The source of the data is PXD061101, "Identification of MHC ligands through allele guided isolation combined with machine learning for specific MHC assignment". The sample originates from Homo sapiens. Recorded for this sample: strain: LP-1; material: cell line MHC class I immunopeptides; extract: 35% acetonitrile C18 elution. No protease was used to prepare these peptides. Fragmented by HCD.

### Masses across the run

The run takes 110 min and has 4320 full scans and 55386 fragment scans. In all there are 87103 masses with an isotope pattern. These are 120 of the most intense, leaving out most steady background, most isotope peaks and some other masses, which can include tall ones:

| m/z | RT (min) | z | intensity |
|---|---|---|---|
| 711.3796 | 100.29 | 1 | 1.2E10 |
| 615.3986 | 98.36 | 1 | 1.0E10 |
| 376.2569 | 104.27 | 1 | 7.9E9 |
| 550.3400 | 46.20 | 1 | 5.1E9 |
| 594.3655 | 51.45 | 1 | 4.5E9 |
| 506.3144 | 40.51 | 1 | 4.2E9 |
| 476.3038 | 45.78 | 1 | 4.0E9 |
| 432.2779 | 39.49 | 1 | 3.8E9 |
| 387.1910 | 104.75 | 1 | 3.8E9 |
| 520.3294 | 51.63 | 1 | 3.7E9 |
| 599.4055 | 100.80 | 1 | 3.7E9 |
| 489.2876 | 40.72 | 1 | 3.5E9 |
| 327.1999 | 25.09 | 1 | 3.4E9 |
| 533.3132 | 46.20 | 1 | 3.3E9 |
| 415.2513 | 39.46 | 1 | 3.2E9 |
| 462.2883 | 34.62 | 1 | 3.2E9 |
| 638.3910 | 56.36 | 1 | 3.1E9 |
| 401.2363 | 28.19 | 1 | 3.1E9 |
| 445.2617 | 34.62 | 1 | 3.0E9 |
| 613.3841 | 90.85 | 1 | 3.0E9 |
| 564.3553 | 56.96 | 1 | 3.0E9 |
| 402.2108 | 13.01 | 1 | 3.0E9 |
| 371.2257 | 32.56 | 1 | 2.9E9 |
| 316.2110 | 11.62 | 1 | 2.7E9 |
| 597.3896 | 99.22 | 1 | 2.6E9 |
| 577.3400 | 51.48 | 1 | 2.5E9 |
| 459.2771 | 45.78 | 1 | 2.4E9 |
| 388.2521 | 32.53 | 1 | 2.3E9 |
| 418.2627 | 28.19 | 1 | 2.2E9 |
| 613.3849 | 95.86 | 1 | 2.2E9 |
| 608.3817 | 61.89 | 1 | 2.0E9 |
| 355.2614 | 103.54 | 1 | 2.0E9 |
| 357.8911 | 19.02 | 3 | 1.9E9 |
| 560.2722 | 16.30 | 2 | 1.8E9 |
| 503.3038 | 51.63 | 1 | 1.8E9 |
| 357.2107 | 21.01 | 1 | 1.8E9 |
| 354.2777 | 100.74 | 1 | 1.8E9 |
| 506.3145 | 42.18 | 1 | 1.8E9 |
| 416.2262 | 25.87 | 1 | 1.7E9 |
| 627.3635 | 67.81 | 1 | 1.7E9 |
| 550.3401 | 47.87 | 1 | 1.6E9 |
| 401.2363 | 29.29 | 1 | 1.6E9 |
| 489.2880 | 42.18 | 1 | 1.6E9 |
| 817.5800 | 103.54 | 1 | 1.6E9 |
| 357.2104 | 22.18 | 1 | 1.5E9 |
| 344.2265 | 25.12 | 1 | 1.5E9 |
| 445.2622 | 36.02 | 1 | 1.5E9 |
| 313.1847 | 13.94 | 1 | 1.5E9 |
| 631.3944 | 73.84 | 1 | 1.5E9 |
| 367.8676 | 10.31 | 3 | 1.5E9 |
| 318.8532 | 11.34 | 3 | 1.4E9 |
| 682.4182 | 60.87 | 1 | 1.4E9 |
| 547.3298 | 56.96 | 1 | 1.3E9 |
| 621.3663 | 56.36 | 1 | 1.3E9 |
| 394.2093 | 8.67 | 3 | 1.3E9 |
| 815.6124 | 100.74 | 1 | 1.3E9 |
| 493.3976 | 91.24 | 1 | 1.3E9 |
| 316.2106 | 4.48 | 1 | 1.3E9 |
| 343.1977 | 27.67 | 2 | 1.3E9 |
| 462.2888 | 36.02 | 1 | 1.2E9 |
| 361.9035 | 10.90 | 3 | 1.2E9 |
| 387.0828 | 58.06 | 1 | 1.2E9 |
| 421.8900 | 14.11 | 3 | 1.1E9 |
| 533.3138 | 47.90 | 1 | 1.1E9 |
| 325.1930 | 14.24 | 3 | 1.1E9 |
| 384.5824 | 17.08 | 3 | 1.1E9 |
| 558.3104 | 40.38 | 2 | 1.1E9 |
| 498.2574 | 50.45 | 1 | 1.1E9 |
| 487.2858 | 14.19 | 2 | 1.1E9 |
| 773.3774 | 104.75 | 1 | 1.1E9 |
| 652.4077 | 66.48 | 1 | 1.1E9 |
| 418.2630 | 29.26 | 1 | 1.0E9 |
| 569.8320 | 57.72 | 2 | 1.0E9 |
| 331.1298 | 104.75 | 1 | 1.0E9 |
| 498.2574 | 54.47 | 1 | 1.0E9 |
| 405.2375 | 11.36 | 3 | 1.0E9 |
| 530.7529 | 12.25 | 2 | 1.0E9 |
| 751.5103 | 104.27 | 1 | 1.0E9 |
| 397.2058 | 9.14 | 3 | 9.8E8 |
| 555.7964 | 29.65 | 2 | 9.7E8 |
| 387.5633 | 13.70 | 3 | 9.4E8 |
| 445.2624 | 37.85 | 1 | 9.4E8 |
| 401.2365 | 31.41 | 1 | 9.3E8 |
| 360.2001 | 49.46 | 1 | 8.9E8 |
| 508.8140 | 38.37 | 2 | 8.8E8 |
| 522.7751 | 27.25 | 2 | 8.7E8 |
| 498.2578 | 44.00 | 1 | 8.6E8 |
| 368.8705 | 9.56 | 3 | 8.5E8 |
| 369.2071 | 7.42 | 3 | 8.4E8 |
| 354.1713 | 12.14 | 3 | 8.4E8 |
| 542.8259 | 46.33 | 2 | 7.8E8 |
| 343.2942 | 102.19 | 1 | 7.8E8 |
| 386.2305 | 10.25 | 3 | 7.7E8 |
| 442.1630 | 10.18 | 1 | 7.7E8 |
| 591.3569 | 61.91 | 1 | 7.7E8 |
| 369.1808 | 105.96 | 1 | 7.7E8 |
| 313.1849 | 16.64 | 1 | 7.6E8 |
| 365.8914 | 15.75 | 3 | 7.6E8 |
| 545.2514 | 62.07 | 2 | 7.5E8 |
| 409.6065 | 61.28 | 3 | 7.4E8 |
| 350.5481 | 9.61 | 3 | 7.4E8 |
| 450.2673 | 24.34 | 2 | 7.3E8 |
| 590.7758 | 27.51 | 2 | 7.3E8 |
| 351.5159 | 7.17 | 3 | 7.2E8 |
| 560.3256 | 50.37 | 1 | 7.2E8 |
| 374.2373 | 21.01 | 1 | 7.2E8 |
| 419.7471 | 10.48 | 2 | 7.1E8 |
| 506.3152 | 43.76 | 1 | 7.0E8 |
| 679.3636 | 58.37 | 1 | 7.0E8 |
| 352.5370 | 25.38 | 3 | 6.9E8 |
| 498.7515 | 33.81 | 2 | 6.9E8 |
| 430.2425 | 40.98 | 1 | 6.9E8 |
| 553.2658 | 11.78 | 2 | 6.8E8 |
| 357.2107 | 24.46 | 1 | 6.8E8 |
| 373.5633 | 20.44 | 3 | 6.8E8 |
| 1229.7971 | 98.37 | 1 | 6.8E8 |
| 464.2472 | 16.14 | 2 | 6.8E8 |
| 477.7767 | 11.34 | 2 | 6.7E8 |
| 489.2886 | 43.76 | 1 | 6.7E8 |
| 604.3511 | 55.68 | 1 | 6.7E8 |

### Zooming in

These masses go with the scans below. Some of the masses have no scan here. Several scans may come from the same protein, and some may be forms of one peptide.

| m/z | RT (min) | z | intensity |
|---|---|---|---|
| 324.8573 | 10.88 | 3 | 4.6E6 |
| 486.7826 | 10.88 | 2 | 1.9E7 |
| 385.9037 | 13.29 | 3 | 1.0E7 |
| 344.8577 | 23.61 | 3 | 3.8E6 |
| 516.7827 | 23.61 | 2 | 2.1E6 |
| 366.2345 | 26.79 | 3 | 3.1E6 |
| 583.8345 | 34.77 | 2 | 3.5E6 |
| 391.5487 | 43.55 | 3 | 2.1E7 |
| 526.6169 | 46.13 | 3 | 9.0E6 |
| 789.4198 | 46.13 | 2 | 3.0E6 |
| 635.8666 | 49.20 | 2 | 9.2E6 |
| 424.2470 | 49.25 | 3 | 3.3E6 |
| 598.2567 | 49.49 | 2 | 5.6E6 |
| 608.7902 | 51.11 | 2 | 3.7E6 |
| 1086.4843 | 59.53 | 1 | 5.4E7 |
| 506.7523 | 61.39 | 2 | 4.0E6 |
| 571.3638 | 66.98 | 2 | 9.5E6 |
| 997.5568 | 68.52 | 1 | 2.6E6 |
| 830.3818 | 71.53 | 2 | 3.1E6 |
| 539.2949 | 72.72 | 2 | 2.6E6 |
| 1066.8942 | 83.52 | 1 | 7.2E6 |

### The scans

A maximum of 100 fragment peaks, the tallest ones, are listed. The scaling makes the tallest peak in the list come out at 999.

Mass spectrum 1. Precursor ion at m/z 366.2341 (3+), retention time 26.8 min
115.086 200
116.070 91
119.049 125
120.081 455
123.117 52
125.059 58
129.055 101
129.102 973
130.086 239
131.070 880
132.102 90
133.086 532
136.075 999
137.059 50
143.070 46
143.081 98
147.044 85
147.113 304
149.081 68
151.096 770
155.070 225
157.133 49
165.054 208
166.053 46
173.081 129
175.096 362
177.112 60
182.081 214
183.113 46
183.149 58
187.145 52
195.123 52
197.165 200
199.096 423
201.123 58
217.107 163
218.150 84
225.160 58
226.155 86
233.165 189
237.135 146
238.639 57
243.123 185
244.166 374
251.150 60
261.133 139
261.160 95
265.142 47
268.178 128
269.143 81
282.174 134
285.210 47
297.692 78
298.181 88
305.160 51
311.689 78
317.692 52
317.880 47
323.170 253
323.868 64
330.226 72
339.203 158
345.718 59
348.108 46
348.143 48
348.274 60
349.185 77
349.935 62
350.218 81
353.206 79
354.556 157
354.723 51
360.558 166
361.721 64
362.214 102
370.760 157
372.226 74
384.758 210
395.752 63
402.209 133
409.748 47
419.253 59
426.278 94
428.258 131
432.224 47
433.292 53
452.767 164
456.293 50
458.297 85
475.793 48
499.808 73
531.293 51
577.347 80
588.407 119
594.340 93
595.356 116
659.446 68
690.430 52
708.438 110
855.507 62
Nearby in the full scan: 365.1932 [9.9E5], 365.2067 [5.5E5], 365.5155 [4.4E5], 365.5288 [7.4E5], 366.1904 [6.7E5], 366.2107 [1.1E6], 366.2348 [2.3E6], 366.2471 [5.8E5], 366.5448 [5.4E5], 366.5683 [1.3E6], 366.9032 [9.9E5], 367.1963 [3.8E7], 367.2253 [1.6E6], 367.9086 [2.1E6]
Fragment assignments: 120.081 (immonium F); 129.102 (y1-H2O); 130.086 (y1-NH3); 147.113 (y1); 225.160 (b2-NH3); 226.155 (y2-H2O); 244.166 (y2); 298.181 (y5^2+); 311.689 (b5-NH3^2+); 345.718 (y6-H2O^2+); 354.723 (y6^2+); 360.558 (parent-NH3^3+); 361.721 (b6-H2O^2+); 362.214 (b6-NH3^2+); 372.226 (b3-NH3); 419.253 (y7-H2O^2+); 428.258 (y7^2+); 458.297 (y4); 475.793 (b8^2+); 577.347 (y5-H2O); 595.356 (y5); 690.430 (y6-H2O); 708.438 (y6); 855.507 (y7)
Suggested sequence: KIFLHTLPK
Confidence in the match: 99%

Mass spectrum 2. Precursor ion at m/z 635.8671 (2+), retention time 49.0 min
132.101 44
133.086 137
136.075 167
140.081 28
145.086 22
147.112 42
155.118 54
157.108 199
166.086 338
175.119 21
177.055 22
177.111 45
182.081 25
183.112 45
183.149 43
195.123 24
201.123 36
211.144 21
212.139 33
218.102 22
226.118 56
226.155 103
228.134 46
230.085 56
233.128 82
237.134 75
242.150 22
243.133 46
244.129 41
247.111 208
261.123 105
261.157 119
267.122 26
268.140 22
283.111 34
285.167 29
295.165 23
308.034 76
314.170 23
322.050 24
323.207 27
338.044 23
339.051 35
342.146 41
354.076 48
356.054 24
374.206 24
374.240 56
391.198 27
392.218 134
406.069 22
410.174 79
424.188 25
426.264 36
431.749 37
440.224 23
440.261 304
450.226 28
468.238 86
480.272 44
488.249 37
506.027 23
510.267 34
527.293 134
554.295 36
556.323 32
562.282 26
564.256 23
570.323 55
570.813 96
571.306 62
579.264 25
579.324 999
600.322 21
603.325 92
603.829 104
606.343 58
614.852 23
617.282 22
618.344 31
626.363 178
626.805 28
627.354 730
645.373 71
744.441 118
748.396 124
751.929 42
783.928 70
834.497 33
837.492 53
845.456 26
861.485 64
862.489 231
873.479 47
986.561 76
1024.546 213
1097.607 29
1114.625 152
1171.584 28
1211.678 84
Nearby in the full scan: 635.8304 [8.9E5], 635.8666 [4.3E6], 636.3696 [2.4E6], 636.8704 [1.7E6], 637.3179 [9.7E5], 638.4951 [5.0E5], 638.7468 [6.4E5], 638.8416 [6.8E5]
Fragment assignments: 132.101 (y1); 136.075 (immonium Y); 268.140 (b2-NH3); 285.167 (b2); 295.165 (y2); 374.206 (y3-H2O); 392.218 (y3); 431.749 (b7-NH3^2+); 440.261 (b7^2+); 480.272 (b8-NH3^2+); 510.267 (b4-NH3); 527.293 (b4); 570.323 (b9^2+); 626.363 (b5); 627.354 (parent-NH3^2+); 645.373 (y5); 744.441 (y6); 862.489 (b7-NH3); 873.479 (y7); 986.561 (y8); 1097.607 (y9-NH3); 1114.625 (y9)
Suggested sequence: RQLEVPRPYI
Confidence in the match: 99%

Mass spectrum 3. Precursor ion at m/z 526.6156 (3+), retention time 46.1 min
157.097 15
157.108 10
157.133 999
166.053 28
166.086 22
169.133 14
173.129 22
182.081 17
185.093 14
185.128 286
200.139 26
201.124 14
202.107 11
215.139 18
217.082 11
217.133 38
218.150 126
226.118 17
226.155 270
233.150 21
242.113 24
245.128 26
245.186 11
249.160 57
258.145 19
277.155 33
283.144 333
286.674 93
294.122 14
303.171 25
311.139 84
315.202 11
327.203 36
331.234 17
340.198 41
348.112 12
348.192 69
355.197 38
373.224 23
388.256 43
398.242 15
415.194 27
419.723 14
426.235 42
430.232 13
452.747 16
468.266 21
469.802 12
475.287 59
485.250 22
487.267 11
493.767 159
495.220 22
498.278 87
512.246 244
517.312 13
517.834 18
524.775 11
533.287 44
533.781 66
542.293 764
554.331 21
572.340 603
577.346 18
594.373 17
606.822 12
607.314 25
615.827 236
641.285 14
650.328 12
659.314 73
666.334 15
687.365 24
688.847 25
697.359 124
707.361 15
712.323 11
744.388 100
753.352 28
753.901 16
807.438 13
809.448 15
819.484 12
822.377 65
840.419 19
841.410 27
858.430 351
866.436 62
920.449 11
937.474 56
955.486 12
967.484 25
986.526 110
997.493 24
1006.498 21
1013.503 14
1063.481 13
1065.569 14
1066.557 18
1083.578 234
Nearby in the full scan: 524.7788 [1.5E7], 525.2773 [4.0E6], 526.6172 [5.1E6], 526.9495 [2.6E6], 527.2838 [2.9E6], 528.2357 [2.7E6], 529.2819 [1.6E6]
Fragment assignments: 157.097 (PS-CO internal); 157.133 (a2); 185.093 (PS internal); 185.128 (b2); 200.139 (y2-H2O); 201.124 (y2-NH3); 217.133 (FP-CO internal); 218.150 (y2); 226.155 (PK internal); 242.113 (PSG internal); 245.128 (FP internal); 249.160 (LY-CO internal); 258.145 (SGL internal); 277.155 (LY internal); 283.144 (YF-CO internal); 286.674 (y6^2+); 311.139 (YF internal); 331.234 (y3); 340.198 (PKN internal); 348.192 (b3); 355.197 (PSGL internal); 373.224 (FPK internal); 388.256 (y4); 415.194 (KNGD internal); 426.235 (PSGLA internal); 475.287 (y5); 485.250 (y10-NH3^2+); 487.267 (FPKN internal); 493.767 (y10^2+); 512.246 (PKNGD internal); 533.287 (y11-H2O^2+); 533.781 (y11-NH3^2+); 542.293 (y11^2+); 554.331 (y6-H2O); 572.340 (y6); 606.822 (y12-H2O^2+); 607.314 (y12-NH3^2+); 615.827 (y12^2+); 687.365 (y7); 688.847 (y13-NH3^2+); 697.359 (y13^2+); 707.361 (b14-H2O^2+); 744.388 (y8); 753.901 (y14^2+); 840.419 (y9-H2O); 841.410 (y9-NH3); 858.430 (y9); 986.526 (y10); 1006.498 (b9); 1065.569 (y11-H2O); 1066.557 (y11-NH3); 1083.578 (y11)
Suggested sequence: ALYFPKNGDPSGLAK
Confidence in the match: 99%

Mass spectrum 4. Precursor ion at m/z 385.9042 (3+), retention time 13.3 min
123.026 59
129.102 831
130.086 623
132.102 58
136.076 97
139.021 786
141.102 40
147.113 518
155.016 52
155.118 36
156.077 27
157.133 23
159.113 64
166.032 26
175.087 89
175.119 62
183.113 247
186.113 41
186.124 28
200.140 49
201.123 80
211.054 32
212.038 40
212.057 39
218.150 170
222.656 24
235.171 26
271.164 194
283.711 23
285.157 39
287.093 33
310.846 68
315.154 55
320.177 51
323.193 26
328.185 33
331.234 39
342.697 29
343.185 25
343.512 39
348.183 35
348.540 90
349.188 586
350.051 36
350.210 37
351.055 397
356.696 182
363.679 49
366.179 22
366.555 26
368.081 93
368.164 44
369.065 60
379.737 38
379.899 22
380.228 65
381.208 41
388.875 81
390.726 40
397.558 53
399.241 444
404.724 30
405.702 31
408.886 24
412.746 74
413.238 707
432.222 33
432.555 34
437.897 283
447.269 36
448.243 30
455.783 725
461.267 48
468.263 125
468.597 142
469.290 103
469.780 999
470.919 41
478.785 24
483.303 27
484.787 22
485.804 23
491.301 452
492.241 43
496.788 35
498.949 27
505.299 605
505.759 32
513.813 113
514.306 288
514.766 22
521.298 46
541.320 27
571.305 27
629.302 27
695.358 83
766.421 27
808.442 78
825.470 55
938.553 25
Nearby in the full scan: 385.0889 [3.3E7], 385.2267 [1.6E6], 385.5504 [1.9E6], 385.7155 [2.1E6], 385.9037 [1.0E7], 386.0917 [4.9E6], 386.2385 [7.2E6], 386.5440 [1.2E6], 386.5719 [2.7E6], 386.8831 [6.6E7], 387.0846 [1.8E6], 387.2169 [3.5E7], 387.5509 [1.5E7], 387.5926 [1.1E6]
Fragment assignments: 129.102 (y1-H2O); 130.086 (y1-NH3); 147.113 (y1); 200.140 (y2-H2O); 201.123 (y2-NH3); 218.150 (y2); 271.164 (b4^2+); 285.157 (NGL internal); 328.185 (b5^2+); 331.234 (y3); 348.183 (b6-NH3^2+); 356.696 (b6^2+); 379.899 (parent-H2O^3+); 380.228 (parent-NH3^3+); 404.724 (b7-NH3^2+); 413.238 (b7^2+); 461.267 (b8-NH3^2+); 469.780 (b8^2+); 491.301 (y9-H2O^2+); 496.788 (b9-NH3^2+); 505.299 (b9^2+); 541.320 (b4); 695.358 (b6-NH3); 808.442 (b7-NH3); 825.470 (b7); 938.553 (b8)
Suggested sequence: RLRDNGLLAK
Confidence in the match: 99%

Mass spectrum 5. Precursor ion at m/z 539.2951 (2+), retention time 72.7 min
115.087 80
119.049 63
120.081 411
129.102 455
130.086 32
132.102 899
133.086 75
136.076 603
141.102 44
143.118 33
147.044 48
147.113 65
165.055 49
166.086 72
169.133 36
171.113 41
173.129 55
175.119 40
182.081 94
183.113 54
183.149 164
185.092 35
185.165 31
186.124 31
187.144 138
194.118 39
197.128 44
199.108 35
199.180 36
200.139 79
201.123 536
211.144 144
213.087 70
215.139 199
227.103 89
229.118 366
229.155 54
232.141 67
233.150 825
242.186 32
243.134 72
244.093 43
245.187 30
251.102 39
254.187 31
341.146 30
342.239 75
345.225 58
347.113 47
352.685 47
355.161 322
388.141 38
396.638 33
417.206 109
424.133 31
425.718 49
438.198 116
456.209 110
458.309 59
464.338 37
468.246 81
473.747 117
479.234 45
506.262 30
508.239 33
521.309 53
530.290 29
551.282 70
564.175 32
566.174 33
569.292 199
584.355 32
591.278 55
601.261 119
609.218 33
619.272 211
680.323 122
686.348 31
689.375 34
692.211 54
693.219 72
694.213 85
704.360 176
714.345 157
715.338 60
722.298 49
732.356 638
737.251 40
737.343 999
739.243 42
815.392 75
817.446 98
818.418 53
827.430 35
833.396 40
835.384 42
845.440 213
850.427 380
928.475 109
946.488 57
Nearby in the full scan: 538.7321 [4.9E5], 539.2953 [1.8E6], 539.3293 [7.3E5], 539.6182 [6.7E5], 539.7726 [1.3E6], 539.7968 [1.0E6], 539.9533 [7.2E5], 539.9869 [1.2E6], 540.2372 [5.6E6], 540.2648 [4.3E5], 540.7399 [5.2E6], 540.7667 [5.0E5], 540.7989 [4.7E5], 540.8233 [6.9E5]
Fragment assignments: 132.102 (y1); 136.076 (immonium Y); 183.149 (a2); 211.144 (b2); 215.139 (y2-H2O); 233.150 (y2); 355.161 (PEQ internal); 456.209 (PEQT internal); 468.246 (b4); 506.262 (QTYI internal); 530.290 (parent-H2O^2+); 551.282 (b5-H2O); 569.292 (b5); 619.272 (PEQTY internal); 704.360 (a6); 714.345 (b6-H2O); 732.356 (b6); 817.446 (a7); 827.430 (b7-H2O); 845.440 (b7); 928.475 (b8-H2O); 946.488 (b8)
Suggested sequence: IPEQTYITL
Confidence in the match: 99%

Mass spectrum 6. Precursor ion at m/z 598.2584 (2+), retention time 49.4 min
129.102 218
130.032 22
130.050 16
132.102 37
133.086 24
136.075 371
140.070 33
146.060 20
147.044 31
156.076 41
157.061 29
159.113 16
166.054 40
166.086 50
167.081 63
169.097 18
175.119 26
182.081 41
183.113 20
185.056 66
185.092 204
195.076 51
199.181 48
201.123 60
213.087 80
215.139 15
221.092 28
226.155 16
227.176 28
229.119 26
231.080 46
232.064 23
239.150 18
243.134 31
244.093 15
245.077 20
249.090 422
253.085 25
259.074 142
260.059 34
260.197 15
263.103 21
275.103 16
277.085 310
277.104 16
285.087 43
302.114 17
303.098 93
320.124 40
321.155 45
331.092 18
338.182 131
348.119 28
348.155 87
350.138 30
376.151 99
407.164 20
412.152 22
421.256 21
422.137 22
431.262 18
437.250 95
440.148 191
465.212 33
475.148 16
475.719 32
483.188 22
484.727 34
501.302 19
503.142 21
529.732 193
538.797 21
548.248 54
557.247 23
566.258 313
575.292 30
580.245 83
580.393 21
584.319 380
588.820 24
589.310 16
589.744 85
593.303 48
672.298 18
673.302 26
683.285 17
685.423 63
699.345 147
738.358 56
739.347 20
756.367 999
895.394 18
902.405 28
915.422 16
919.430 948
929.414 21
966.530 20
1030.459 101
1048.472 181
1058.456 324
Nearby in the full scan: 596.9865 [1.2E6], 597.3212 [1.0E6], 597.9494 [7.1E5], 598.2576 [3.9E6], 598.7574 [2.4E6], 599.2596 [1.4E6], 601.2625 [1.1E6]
Fragment assignments: 136.075 (immonium Y); 182.081 (y1); 213.087 (b2-CH4SO); 221.092 (YG internal); 249.090 (a2); 259.074 (b2-H2O); 263.103 (DF internal); 277.085 (b2); 320.124 (GDF internal); 321.155 (y2-NH3); 338.182 (y2); 376.151 (b3-CH4SO); 412.152 (a3); 422.137 (b3-H2O); 437.250 (y3); 440.148 (b3); 483.188 (YGDF internal); 566.258 (parent-CH4SO^2+); 584.319 (y4); 589.744 (parent-NH3^2+); 699.345 (y5); 738.358 (y6-H2O); 739.347 (y6-NH3); 756.367 (y6); 902.405 (y7-NH3); 919.430 (y7); 1030.459 (y8-H2O); 1048.472 (y8)
Suggested sequence: M[+15.9949]EYGDFVRY
Confidence in the match: 99%

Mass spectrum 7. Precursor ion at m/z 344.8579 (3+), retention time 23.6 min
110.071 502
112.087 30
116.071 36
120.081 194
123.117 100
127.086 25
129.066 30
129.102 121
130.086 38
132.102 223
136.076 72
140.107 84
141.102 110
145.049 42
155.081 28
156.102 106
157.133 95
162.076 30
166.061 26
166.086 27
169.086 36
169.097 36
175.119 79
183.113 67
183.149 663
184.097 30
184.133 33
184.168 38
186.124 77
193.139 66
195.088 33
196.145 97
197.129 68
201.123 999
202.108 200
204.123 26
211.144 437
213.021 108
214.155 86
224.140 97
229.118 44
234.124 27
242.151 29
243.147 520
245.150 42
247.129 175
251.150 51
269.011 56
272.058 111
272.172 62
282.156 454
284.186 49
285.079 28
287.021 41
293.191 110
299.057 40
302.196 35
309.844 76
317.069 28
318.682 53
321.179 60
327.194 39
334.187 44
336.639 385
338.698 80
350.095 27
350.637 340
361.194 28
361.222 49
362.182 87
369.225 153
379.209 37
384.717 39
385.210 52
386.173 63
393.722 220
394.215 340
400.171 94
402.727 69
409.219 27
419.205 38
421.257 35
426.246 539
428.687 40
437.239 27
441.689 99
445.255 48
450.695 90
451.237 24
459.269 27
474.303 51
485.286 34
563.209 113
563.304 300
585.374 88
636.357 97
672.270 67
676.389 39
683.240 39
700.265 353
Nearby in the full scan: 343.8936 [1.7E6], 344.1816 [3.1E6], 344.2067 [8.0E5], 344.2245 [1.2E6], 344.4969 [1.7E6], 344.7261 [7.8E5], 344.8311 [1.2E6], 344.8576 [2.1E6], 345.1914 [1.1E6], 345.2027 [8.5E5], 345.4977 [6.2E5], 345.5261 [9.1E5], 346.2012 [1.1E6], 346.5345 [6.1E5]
Fragment assignments: 110.071 (immonium H); 112.087 (immonium R-NH3); 116.071 (y1); 201.123 (a2); 229.118 (b2); 242.151 (AGL internal); 272.172 (y2); 282.156 (y5^2+); 338.698 (y6^2+); 369.225 (y3); 379.209 (AGLH internal); 394.215 (y8-NH3^2+); 402.727 (y8^2+); 409.219 (y4-NH3); 426.246 (y4); 563.304 (y5); 676.389 (y6)
Suggested sequence: EVAGLHGPRP
Confidence in the match: 99%

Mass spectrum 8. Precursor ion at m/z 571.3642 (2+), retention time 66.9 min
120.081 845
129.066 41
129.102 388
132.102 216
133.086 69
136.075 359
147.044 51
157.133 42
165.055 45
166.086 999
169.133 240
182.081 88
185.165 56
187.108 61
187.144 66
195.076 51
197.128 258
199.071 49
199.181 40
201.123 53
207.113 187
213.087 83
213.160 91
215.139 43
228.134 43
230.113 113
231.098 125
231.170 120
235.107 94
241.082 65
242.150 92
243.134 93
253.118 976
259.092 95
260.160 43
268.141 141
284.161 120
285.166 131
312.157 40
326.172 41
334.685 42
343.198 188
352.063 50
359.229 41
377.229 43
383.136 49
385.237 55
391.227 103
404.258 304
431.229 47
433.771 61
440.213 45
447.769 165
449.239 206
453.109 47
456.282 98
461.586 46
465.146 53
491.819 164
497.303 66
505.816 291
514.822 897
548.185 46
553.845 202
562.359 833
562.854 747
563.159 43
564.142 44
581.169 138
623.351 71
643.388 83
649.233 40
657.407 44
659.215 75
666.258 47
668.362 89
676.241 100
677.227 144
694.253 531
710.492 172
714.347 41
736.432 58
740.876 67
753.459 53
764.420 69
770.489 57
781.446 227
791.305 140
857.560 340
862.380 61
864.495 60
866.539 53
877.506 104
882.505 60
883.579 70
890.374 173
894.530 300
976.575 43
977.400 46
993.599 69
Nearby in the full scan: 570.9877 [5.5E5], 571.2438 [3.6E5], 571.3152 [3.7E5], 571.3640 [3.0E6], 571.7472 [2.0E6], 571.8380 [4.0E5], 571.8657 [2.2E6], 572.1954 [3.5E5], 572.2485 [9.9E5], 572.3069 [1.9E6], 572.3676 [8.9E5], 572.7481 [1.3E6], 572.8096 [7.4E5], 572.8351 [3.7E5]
Fragment assignments: no assignments
Suggested sequence: none found

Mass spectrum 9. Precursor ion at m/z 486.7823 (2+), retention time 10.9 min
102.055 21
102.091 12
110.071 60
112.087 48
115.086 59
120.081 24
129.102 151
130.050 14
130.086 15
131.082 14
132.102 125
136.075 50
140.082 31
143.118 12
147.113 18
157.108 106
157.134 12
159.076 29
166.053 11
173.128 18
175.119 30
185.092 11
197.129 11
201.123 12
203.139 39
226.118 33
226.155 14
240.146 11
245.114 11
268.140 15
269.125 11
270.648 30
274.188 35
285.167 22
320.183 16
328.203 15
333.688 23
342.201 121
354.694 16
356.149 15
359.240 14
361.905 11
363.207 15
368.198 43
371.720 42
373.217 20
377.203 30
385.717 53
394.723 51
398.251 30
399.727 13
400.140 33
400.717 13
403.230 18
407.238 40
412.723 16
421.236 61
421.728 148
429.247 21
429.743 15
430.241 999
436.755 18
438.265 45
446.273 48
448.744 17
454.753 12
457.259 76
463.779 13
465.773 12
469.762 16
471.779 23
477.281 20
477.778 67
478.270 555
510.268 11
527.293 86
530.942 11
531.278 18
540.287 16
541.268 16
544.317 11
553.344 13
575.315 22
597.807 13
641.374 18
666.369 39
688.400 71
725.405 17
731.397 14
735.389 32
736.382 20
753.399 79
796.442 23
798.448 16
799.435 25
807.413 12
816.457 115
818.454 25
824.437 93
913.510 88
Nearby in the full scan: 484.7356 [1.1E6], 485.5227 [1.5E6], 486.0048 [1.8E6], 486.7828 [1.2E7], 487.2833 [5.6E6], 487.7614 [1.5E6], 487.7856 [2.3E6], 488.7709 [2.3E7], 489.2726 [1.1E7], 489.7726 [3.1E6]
Fragment assignments: 102.055 (immonium E); 112.087 (immonium R-NH3); 132.102 (y1); 203.139 (y2); 268.140 (b2-NH3); 285.167 (b2); 333.688 (b5-NH3^2+); 342.201 (b5^2+); 377.203 (b6-NH3^2+); 385.717 (b6^2+); 398.251 (b3); 399.727 (y7-H2O^2+); 412.723 (b7-NH3^2+); 421.236 (b7^2+); 429.247 (y4-NH3); 446.273 (y4); 477.778 (parent-H2O^2+); 478.270 (parent-NH3^2+); 510.268 (b4-NH3); 527.293 (b4); 575.315 (y5); 666.369 (b5-NH3); 688.400 (y6); 753.399 (b6-NH3); 798.448 (y7-H2O); 799.435 (y7-NH3); 816.457 (y7); 824.437 (b7-NH3)
Suggested sequence: RQLERSAL
Confidence in the match: 99%

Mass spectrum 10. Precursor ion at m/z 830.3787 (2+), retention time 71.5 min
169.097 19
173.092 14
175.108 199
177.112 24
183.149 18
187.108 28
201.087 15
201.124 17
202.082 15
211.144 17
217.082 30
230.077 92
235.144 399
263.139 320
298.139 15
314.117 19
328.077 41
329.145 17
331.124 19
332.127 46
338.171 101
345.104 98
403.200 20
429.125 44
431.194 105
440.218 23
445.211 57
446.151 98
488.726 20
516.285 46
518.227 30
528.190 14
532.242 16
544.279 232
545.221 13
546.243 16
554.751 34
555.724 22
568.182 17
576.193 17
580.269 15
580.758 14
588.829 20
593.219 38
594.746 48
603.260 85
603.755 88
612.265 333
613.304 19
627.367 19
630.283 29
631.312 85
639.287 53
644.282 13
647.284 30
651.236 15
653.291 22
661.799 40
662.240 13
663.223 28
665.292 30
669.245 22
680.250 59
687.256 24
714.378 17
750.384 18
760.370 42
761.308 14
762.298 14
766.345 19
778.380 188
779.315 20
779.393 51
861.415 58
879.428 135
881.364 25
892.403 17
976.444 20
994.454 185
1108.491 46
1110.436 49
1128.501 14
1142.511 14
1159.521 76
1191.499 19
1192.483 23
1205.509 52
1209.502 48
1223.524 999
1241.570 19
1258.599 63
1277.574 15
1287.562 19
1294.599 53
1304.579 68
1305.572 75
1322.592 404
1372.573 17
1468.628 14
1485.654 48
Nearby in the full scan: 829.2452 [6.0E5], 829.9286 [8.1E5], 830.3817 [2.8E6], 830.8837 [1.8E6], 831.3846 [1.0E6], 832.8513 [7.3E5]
Fragment assignments: 169.097 (VS-H2O internal); 175.108 (y2); 183.149 (a2); 187.108 (VS internal); 202.082 (DN-CO internal); 211.144 (b2); 217.082 (TD internal); 230.077 (DN internal); 235.144 (VY-CO internal); 263.139 (VY internal); 314.117 (PSM[+15.9949]-H2O internal); 329.145 (NDV internal); 331.124 (TDN internal); 332.127 (PSM[+15.9949] internal); 338.171 (y3); 345.104 (DND internal); 431.194 (PSM[+15.9949]V internal); 445.211 (b4); 446.151 (TDND internal); 516.285 (a5); 518.227 (PSM[+15.9949]VS internal); 544.279 (b5); 613.304 (b6-H2O); 631.312 (b6); 665.292 (PSM[+15.9949]VSF internal); 714.378 (b7-CH4SO); 750.384 (a7); 760.370 (b7-H2O); 778.380 (b7); 861.415 (b8-H2O); 879.428 (b8); 976.444 (b9-H2O); 994.454 (b9); 1108.491 (b10); 1159.521 (b11-CH4SO); 1205.509 (b11-H2O); 1223.524 (b11); 1258.599 (b12-CH4SO); 1294.599 (a12); 1304.579 (b12-H2O); 1305.572 (b12-NH3); 1322.592 (b12); 1468.628 (b13-NH3); 1485.654 (b13)
Suggested sequence: IPSM[+15.9949]VSFTDNDVYVG
Confidence in the match: 50%
Close rivals: PISM[+15.9949]VSFTDNDVYVG - 45%

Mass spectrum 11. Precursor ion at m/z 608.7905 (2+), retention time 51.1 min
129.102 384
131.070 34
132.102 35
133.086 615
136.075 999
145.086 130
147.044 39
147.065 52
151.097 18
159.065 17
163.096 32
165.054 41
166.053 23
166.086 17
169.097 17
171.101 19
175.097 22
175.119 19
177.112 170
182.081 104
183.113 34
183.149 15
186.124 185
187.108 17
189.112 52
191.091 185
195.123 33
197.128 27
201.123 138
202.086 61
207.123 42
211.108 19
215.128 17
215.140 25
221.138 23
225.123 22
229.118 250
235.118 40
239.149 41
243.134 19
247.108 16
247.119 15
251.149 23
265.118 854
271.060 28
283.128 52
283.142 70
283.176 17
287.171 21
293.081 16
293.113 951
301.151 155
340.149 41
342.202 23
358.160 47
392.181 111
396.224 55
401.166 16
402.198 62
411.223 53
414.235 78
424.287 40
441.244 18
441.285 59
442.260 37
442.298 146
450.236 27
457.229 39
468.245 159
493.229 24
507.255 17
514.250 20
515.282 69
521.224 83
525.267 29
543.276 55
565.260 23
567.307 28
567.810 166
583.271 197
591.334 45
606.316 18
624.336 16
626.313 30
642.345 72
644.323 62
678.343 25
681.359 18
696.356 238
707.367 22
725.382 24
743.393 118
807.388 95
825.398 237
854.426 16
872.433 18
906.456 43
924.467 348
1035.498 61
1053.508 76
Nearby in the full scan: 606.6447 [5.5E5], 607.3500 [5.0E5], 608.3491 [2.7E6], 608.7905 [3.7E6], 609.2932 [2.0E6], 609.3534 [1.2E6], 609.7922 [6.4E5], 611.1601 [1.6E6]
Fragment assignments: 136.075 (immonium Y); 182.081 (y1); 186.124 (GK internal); 201.123 (EV-CO internal); 211.108 (EV-H2O internal); 215.140 (EI-CO internal); 225.123 (EI-H2O internal); 229.118 (EV internal); 243.134 (EI internal); 265.118 (a2); 283.128 (y2); 287.171 (GKT internal); 293.113 (b2); 301.151 (DGK internal); 340.149 (EVE-H2O internal); 342.202 (VEI internal); 358.160 (EVE internal); 392.181 (b3); 402.198 (DGKT internal); 411.223 (y3); 414.235 (IDGK internal); 450.236 (y4-H2O); 457.229 (VEID internal); 468.245 (y4); 493.229 (a4); 521.224 (b4); 565.260 (y5-H2O); 583.271 (y5); 678.343 (y6-H2O); 696.356 (y6); 807.388 (y7-H2O); 825.398 (y7); 906.456 (y8-H2O); 924.467 (y8); 1035.498 (b9); 1053.508 (y9)
Suggested sequence: YEVEIDGKTY
Confidence in the match: 99%

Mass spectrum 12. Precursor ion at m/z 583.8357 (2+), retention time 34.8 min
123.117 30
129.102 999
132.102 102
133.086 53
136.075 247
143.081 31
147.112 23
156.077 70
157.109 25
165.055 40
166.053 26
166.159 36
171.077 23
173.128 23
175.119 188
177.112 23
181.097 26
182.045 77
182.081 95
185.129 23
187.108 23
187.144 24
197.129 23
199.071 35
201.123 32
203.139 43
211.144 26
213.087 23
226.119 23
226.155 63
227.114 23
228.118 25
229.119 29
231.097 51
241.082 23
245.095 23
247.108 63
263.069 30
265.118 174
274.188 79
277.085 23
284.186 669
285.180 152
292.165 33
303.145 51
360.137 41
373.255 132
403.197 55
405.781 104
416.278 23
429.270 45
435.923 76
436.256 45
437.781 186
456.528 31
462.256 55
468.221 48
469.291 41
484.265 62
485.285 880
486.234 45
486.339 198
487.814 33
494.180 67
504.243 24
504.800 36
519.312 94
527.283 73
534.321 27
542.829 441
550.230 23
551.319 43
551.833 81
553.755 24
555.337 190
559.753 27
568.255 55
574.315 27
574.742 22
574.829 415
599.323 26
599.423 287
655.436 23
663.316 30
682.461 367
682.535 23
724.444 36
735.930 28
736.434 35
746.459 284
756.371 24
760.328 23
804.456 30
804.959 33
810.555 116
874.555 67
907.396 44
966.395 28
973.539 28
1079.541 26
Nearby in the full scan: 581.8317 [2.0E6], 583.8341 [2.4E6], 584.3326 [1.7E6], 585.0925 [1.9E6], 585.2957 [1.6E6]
Fragment assignments: 136.075 (immonium Y); 157.109 (y1-H2O); 175.119 (y1); 265.118 (a2); 274.188 (y2); 373.255 (y3); 403.197 (b3-H2O); 405.781 (y7-CH4SO^2+); 429.270 (y7-NH3^2+); 437.781 (y7^2+); 486.339 (y4); 504.243 (b4-CH4SO); 519.312 (y8^2+); 550.230 (b4-H2O); 551.833 (parent-CH4SO^2+); 574.829 (parent-H2O^2+); 599.423 (y5); 663.316 (b5-H2O); 682.461 (y6-CH4SO); 746.459 (y6); 810.555 (y7-CH4SO); 874.555 (y7)
Suggested sequence: EYKM[+15.9949]ILVVR
Confidence in the match: 99%

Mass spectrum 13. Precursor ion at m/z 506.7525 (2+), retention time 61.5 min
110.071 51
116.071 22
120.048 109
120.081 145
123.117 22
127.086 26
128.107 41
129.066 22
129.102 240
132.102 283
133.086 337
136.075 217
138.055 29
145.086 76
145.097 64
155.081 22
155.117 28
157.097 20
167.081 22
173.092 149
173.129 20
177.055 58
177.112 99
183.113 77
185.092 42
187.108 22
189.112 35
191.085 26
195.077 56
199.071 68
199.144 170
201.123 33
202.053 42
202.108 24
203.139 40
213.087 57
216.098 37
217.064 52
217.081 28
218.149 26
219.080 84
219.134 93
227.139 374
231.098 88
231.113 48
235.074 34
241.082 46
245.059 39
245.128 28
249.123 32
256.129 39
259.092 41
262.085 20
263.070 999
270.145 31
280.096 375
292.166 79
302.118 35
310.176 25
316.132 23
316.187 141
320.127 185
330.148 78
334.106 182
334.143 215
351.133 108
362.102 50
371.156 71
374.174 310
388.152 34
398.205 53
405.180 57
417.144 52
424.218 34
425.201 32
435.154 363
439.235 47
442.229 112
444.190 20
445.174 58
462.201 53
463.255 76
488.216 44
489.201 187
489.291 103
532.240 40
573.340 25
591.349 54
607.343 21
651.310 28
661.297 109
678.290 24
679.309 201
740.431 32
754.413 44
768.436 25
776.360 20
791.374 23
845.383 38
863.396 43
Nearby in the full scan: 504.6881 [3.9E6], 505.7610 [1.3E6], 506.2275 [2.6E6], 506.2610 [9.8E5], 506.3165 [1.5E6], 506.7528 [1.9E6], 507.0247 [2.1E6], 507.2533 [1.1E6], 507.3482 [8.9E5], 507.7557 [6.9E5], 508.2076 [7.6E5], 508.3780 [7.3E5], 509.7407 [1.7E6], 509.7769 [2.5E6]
Fragment assignments: 120.081 (immonium F); 132.102 (y1); 136.075 (immonium Y); 201.123 (y2-H2O); 219.134 (y2); 231.098 (a2); 241.082 (b2-H2O); 259.092 (b2); 316.187 (y3); 442.229 (y7^2+); 463.255 (y4); 532.240 (b4-H2O); 573.340 (y5-H2O); 591.349 (y5); 679.309 (b5-H2O); 754.413 (y6); 776.360 (b6-H2O); 863.396 (b7-H2O)
Suggested sequence: EEYKFPSL
Confidence in the match: 99%

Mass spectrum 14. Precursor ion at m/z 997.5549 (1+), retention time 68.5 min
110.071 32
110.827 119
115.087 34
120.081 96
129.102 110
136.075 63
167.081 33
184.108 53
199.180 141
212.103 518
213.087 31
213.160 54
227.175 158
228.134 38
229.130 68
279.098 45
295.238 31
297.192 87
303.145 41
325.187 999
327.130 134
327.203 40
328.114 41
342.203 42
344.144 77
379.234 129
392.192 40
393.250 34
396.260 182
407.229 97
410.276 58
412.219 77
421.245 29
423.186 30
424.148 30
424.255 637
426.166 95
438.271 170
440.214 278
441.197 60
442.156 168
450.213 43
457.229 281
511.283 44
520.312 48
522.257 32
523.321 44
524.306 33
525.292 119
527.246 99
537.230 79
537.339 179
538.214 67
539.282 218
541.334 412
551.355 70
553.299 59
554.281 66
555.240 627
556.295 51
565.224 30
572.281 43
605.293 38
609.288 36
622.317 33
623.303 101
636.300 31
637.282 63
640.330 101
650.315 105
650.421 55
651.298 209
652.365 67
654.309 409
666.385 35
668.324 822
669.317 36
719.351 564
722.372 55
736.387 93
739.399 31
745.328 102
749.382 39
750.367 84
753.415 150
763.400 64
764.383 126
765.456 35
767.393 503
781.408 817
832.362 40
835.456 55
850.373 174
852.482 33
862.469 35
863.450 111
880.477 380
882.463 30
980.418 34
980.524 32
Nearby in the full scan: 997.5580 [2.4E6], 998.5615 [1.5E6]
Fragment assignments: 199.180 (a2); 227.175 (b2); 325.187 (PNL internal); 327.130 (DPN internal); 327.203 (NLV internal); 328.114 (DDP internal); 342.203 (b3); 344.144 (IDD internal); 424.255 (PNLV internal); 440.214 (DPNL internal); 441.197 (IDDP internal); 442.156 (DDPN internal); 457.229 (b4); 524.306 (y5-NH3); 541.334 (y5); 554.281 (b5); 640.330 (a6); 650.315 (b6-H2O); 651.298 (b6-NH3); 668.324 (b6); 753.415 (a7); 763.400 (b7-H2O); 764.383 (b7-NH3); 781.408 (b7); 852.482 (a8); 862.469 (b8-H2O); 863.450 (b8-NH3); 880.477 (b8); 980.524 (parent-NH3)
Suggested sequence: IIDDPNLVV
Confidence in the match: 75%
Close rivals: LLDDPNLVV - 20%

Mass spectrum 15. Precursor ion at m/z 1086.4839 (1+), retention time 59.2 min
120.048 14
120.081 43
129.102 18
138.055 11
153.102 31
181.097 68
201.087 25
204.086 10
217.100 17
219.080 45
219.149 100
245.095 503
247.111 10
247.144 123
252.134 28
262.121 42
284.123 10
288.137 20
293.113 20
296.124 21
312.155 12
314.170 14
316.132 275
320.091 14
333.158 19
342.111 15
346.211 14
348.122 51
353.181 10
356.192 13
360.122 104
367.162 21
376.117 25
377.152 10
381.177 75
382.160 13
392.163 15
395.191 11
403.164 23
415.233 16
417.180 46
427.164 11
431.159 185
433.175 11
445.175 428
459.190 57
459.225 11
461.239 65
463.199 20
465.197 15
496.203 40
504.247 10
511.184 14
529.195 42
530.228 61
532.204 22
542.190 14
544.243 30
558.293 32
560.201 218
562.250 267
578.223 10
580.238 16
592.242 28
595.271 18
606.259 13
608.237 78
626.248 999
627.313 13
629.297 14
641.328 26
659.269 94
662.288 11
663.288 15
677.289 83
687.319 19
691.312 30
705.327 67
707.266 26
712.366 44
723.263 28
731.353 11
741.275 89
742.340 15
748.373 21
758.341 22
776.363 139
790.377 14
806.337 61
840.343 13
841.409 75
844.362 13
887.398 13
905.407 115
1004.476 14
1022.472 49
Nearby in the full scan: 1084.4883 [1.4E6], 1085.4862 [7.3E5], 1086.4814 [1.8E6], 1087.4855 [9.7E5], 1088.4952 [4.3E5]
Fragment assignments: 120.081 (immonium F); 219.149 (a2); 247.144 (b2); 293.113 (y2-H2O); 312.155 (VDP internal); 314.170 (VVD internal); 316.132 (PM[+15.9949]A internal); 346.211 (b3); 348.122 (M[+15.9949]AE internal); 360.122 (DPM[+15.9949] internal); 382.160 (y3); 431.159 (DPM[+15.9949]A internal); 445.175 (PM[+15.9949]AE internal); 459.190 (VDPM[+15.9949] internal); 461.239 (b4); 465.197 (y4-CH4SO); 511.184 (y4-H2O); 529.195 (y4); 558.293 (b5); 562.250 (y5-CH4SO); 608.237 (y5-H2O); 626.248 (y5); 641.328 (b6-CH4SO); 687.319 (b6-H2O); 705.327 (b6); 712.366 (b7-CH4SO); 723.263 (y6-H2O); 741.275 (y6); 748.373 (a7); 776.363 (b7); 840.343 (y7); 841.409 (b8-CH4SO); 887.398 (b8-H2O); 905.407 (b8)
Suggested sequence: FVVDPM[+15.9949]AEY
Confidence in the match: 99%

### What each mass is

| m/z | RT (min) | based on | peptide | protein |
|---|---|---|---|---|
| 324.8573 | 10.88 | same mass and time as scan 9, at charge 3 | RQLERSAL | METAP2 |
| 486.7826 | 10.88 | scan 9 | RQLERSAL | METAP2 |
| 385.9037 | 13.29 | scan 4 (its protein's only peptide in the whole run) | RLRDNGLLAK | OAT (rests on one peptide) |
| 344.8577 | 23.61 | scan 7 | EVAGLHGPRP | CAPN15 |
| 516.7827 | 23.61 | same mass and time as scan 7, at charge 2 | EVAGLHGPRP | CAPN15 |
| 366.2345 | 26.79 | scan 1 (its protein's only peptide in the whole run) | KIFLHTLPK | CHRNA5 (rests on one peptide) |
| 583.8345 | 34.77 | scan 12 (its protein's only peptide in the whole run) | EYKM[+15.9949]ILVVR | PTRH2 (rests on one peptide) |
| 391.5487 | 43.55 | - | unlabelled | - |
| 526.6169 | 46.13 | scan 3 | ALYFPKNGDPSGLAK | LPIN1 |
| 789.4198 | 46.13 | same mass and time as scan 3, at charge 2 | ALYFPKNGDPSGLAK | LPIN1 |
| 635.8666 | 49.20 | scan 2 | RQLEVPRPYI | PTPRS |
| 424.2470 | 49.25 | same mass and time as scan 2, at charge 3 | RQLEVPRPYI | PTPRS |
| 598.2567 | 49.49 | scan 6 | M[+15.9949]EYGDFVRY | CAPN15 |
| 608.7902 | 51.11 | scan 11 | YEVEIDGKTY | METAP2 |
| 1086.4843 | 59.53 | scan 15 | FVVDPM[+15.9949]AEY | PTPRS (or a close relative) |
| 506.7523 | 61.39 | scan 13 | EEYKFPSL | CDKAL1 |
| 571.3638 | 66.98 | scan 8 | unlabelled | - |
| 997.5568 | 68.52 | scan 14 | IIDDPNLVV (I or L uncertain) | LPIN1 (or a close relative) |
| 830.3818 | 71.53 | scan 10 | IPSM[+15.9949]VSFTDNDVYVG (uncertain) | HSPA13, if the peptide is right |
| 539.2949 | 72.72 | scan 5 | IPEQTYITL | CEP170 |
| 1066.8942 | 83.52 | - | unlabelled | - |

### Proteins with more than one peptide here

- Scans 2 and 15: 2 peptides of Receptor-type tyrosine-protein phosphatase S (PTPRS, Q13332). These scans cover residues 1200-1209 and 1805-1813 of its 1948 residues. 1 of the peptides could also come from a close relative.
- Scans 3 and 14: 2 peptides of Phosphatidate phosphatase LPIN1 (LPIN1, Q14693). These scans cover residues 411-425 and 499-507 of its 890 residues. 1 of the peptides could also come from a close relative.
- Scans 6 and 7: 2 peptides of Calpain-15 (CAPN15, O75808). These scans cover residues 775-783 and 1076-1085 of its 1086 residues.
- Scans 9 and 11: 2 peptides of Methionine aminopeptidase 2 (METAP2, P50579). These scans cover residues 69-76 and 311-320 of its 478 residues.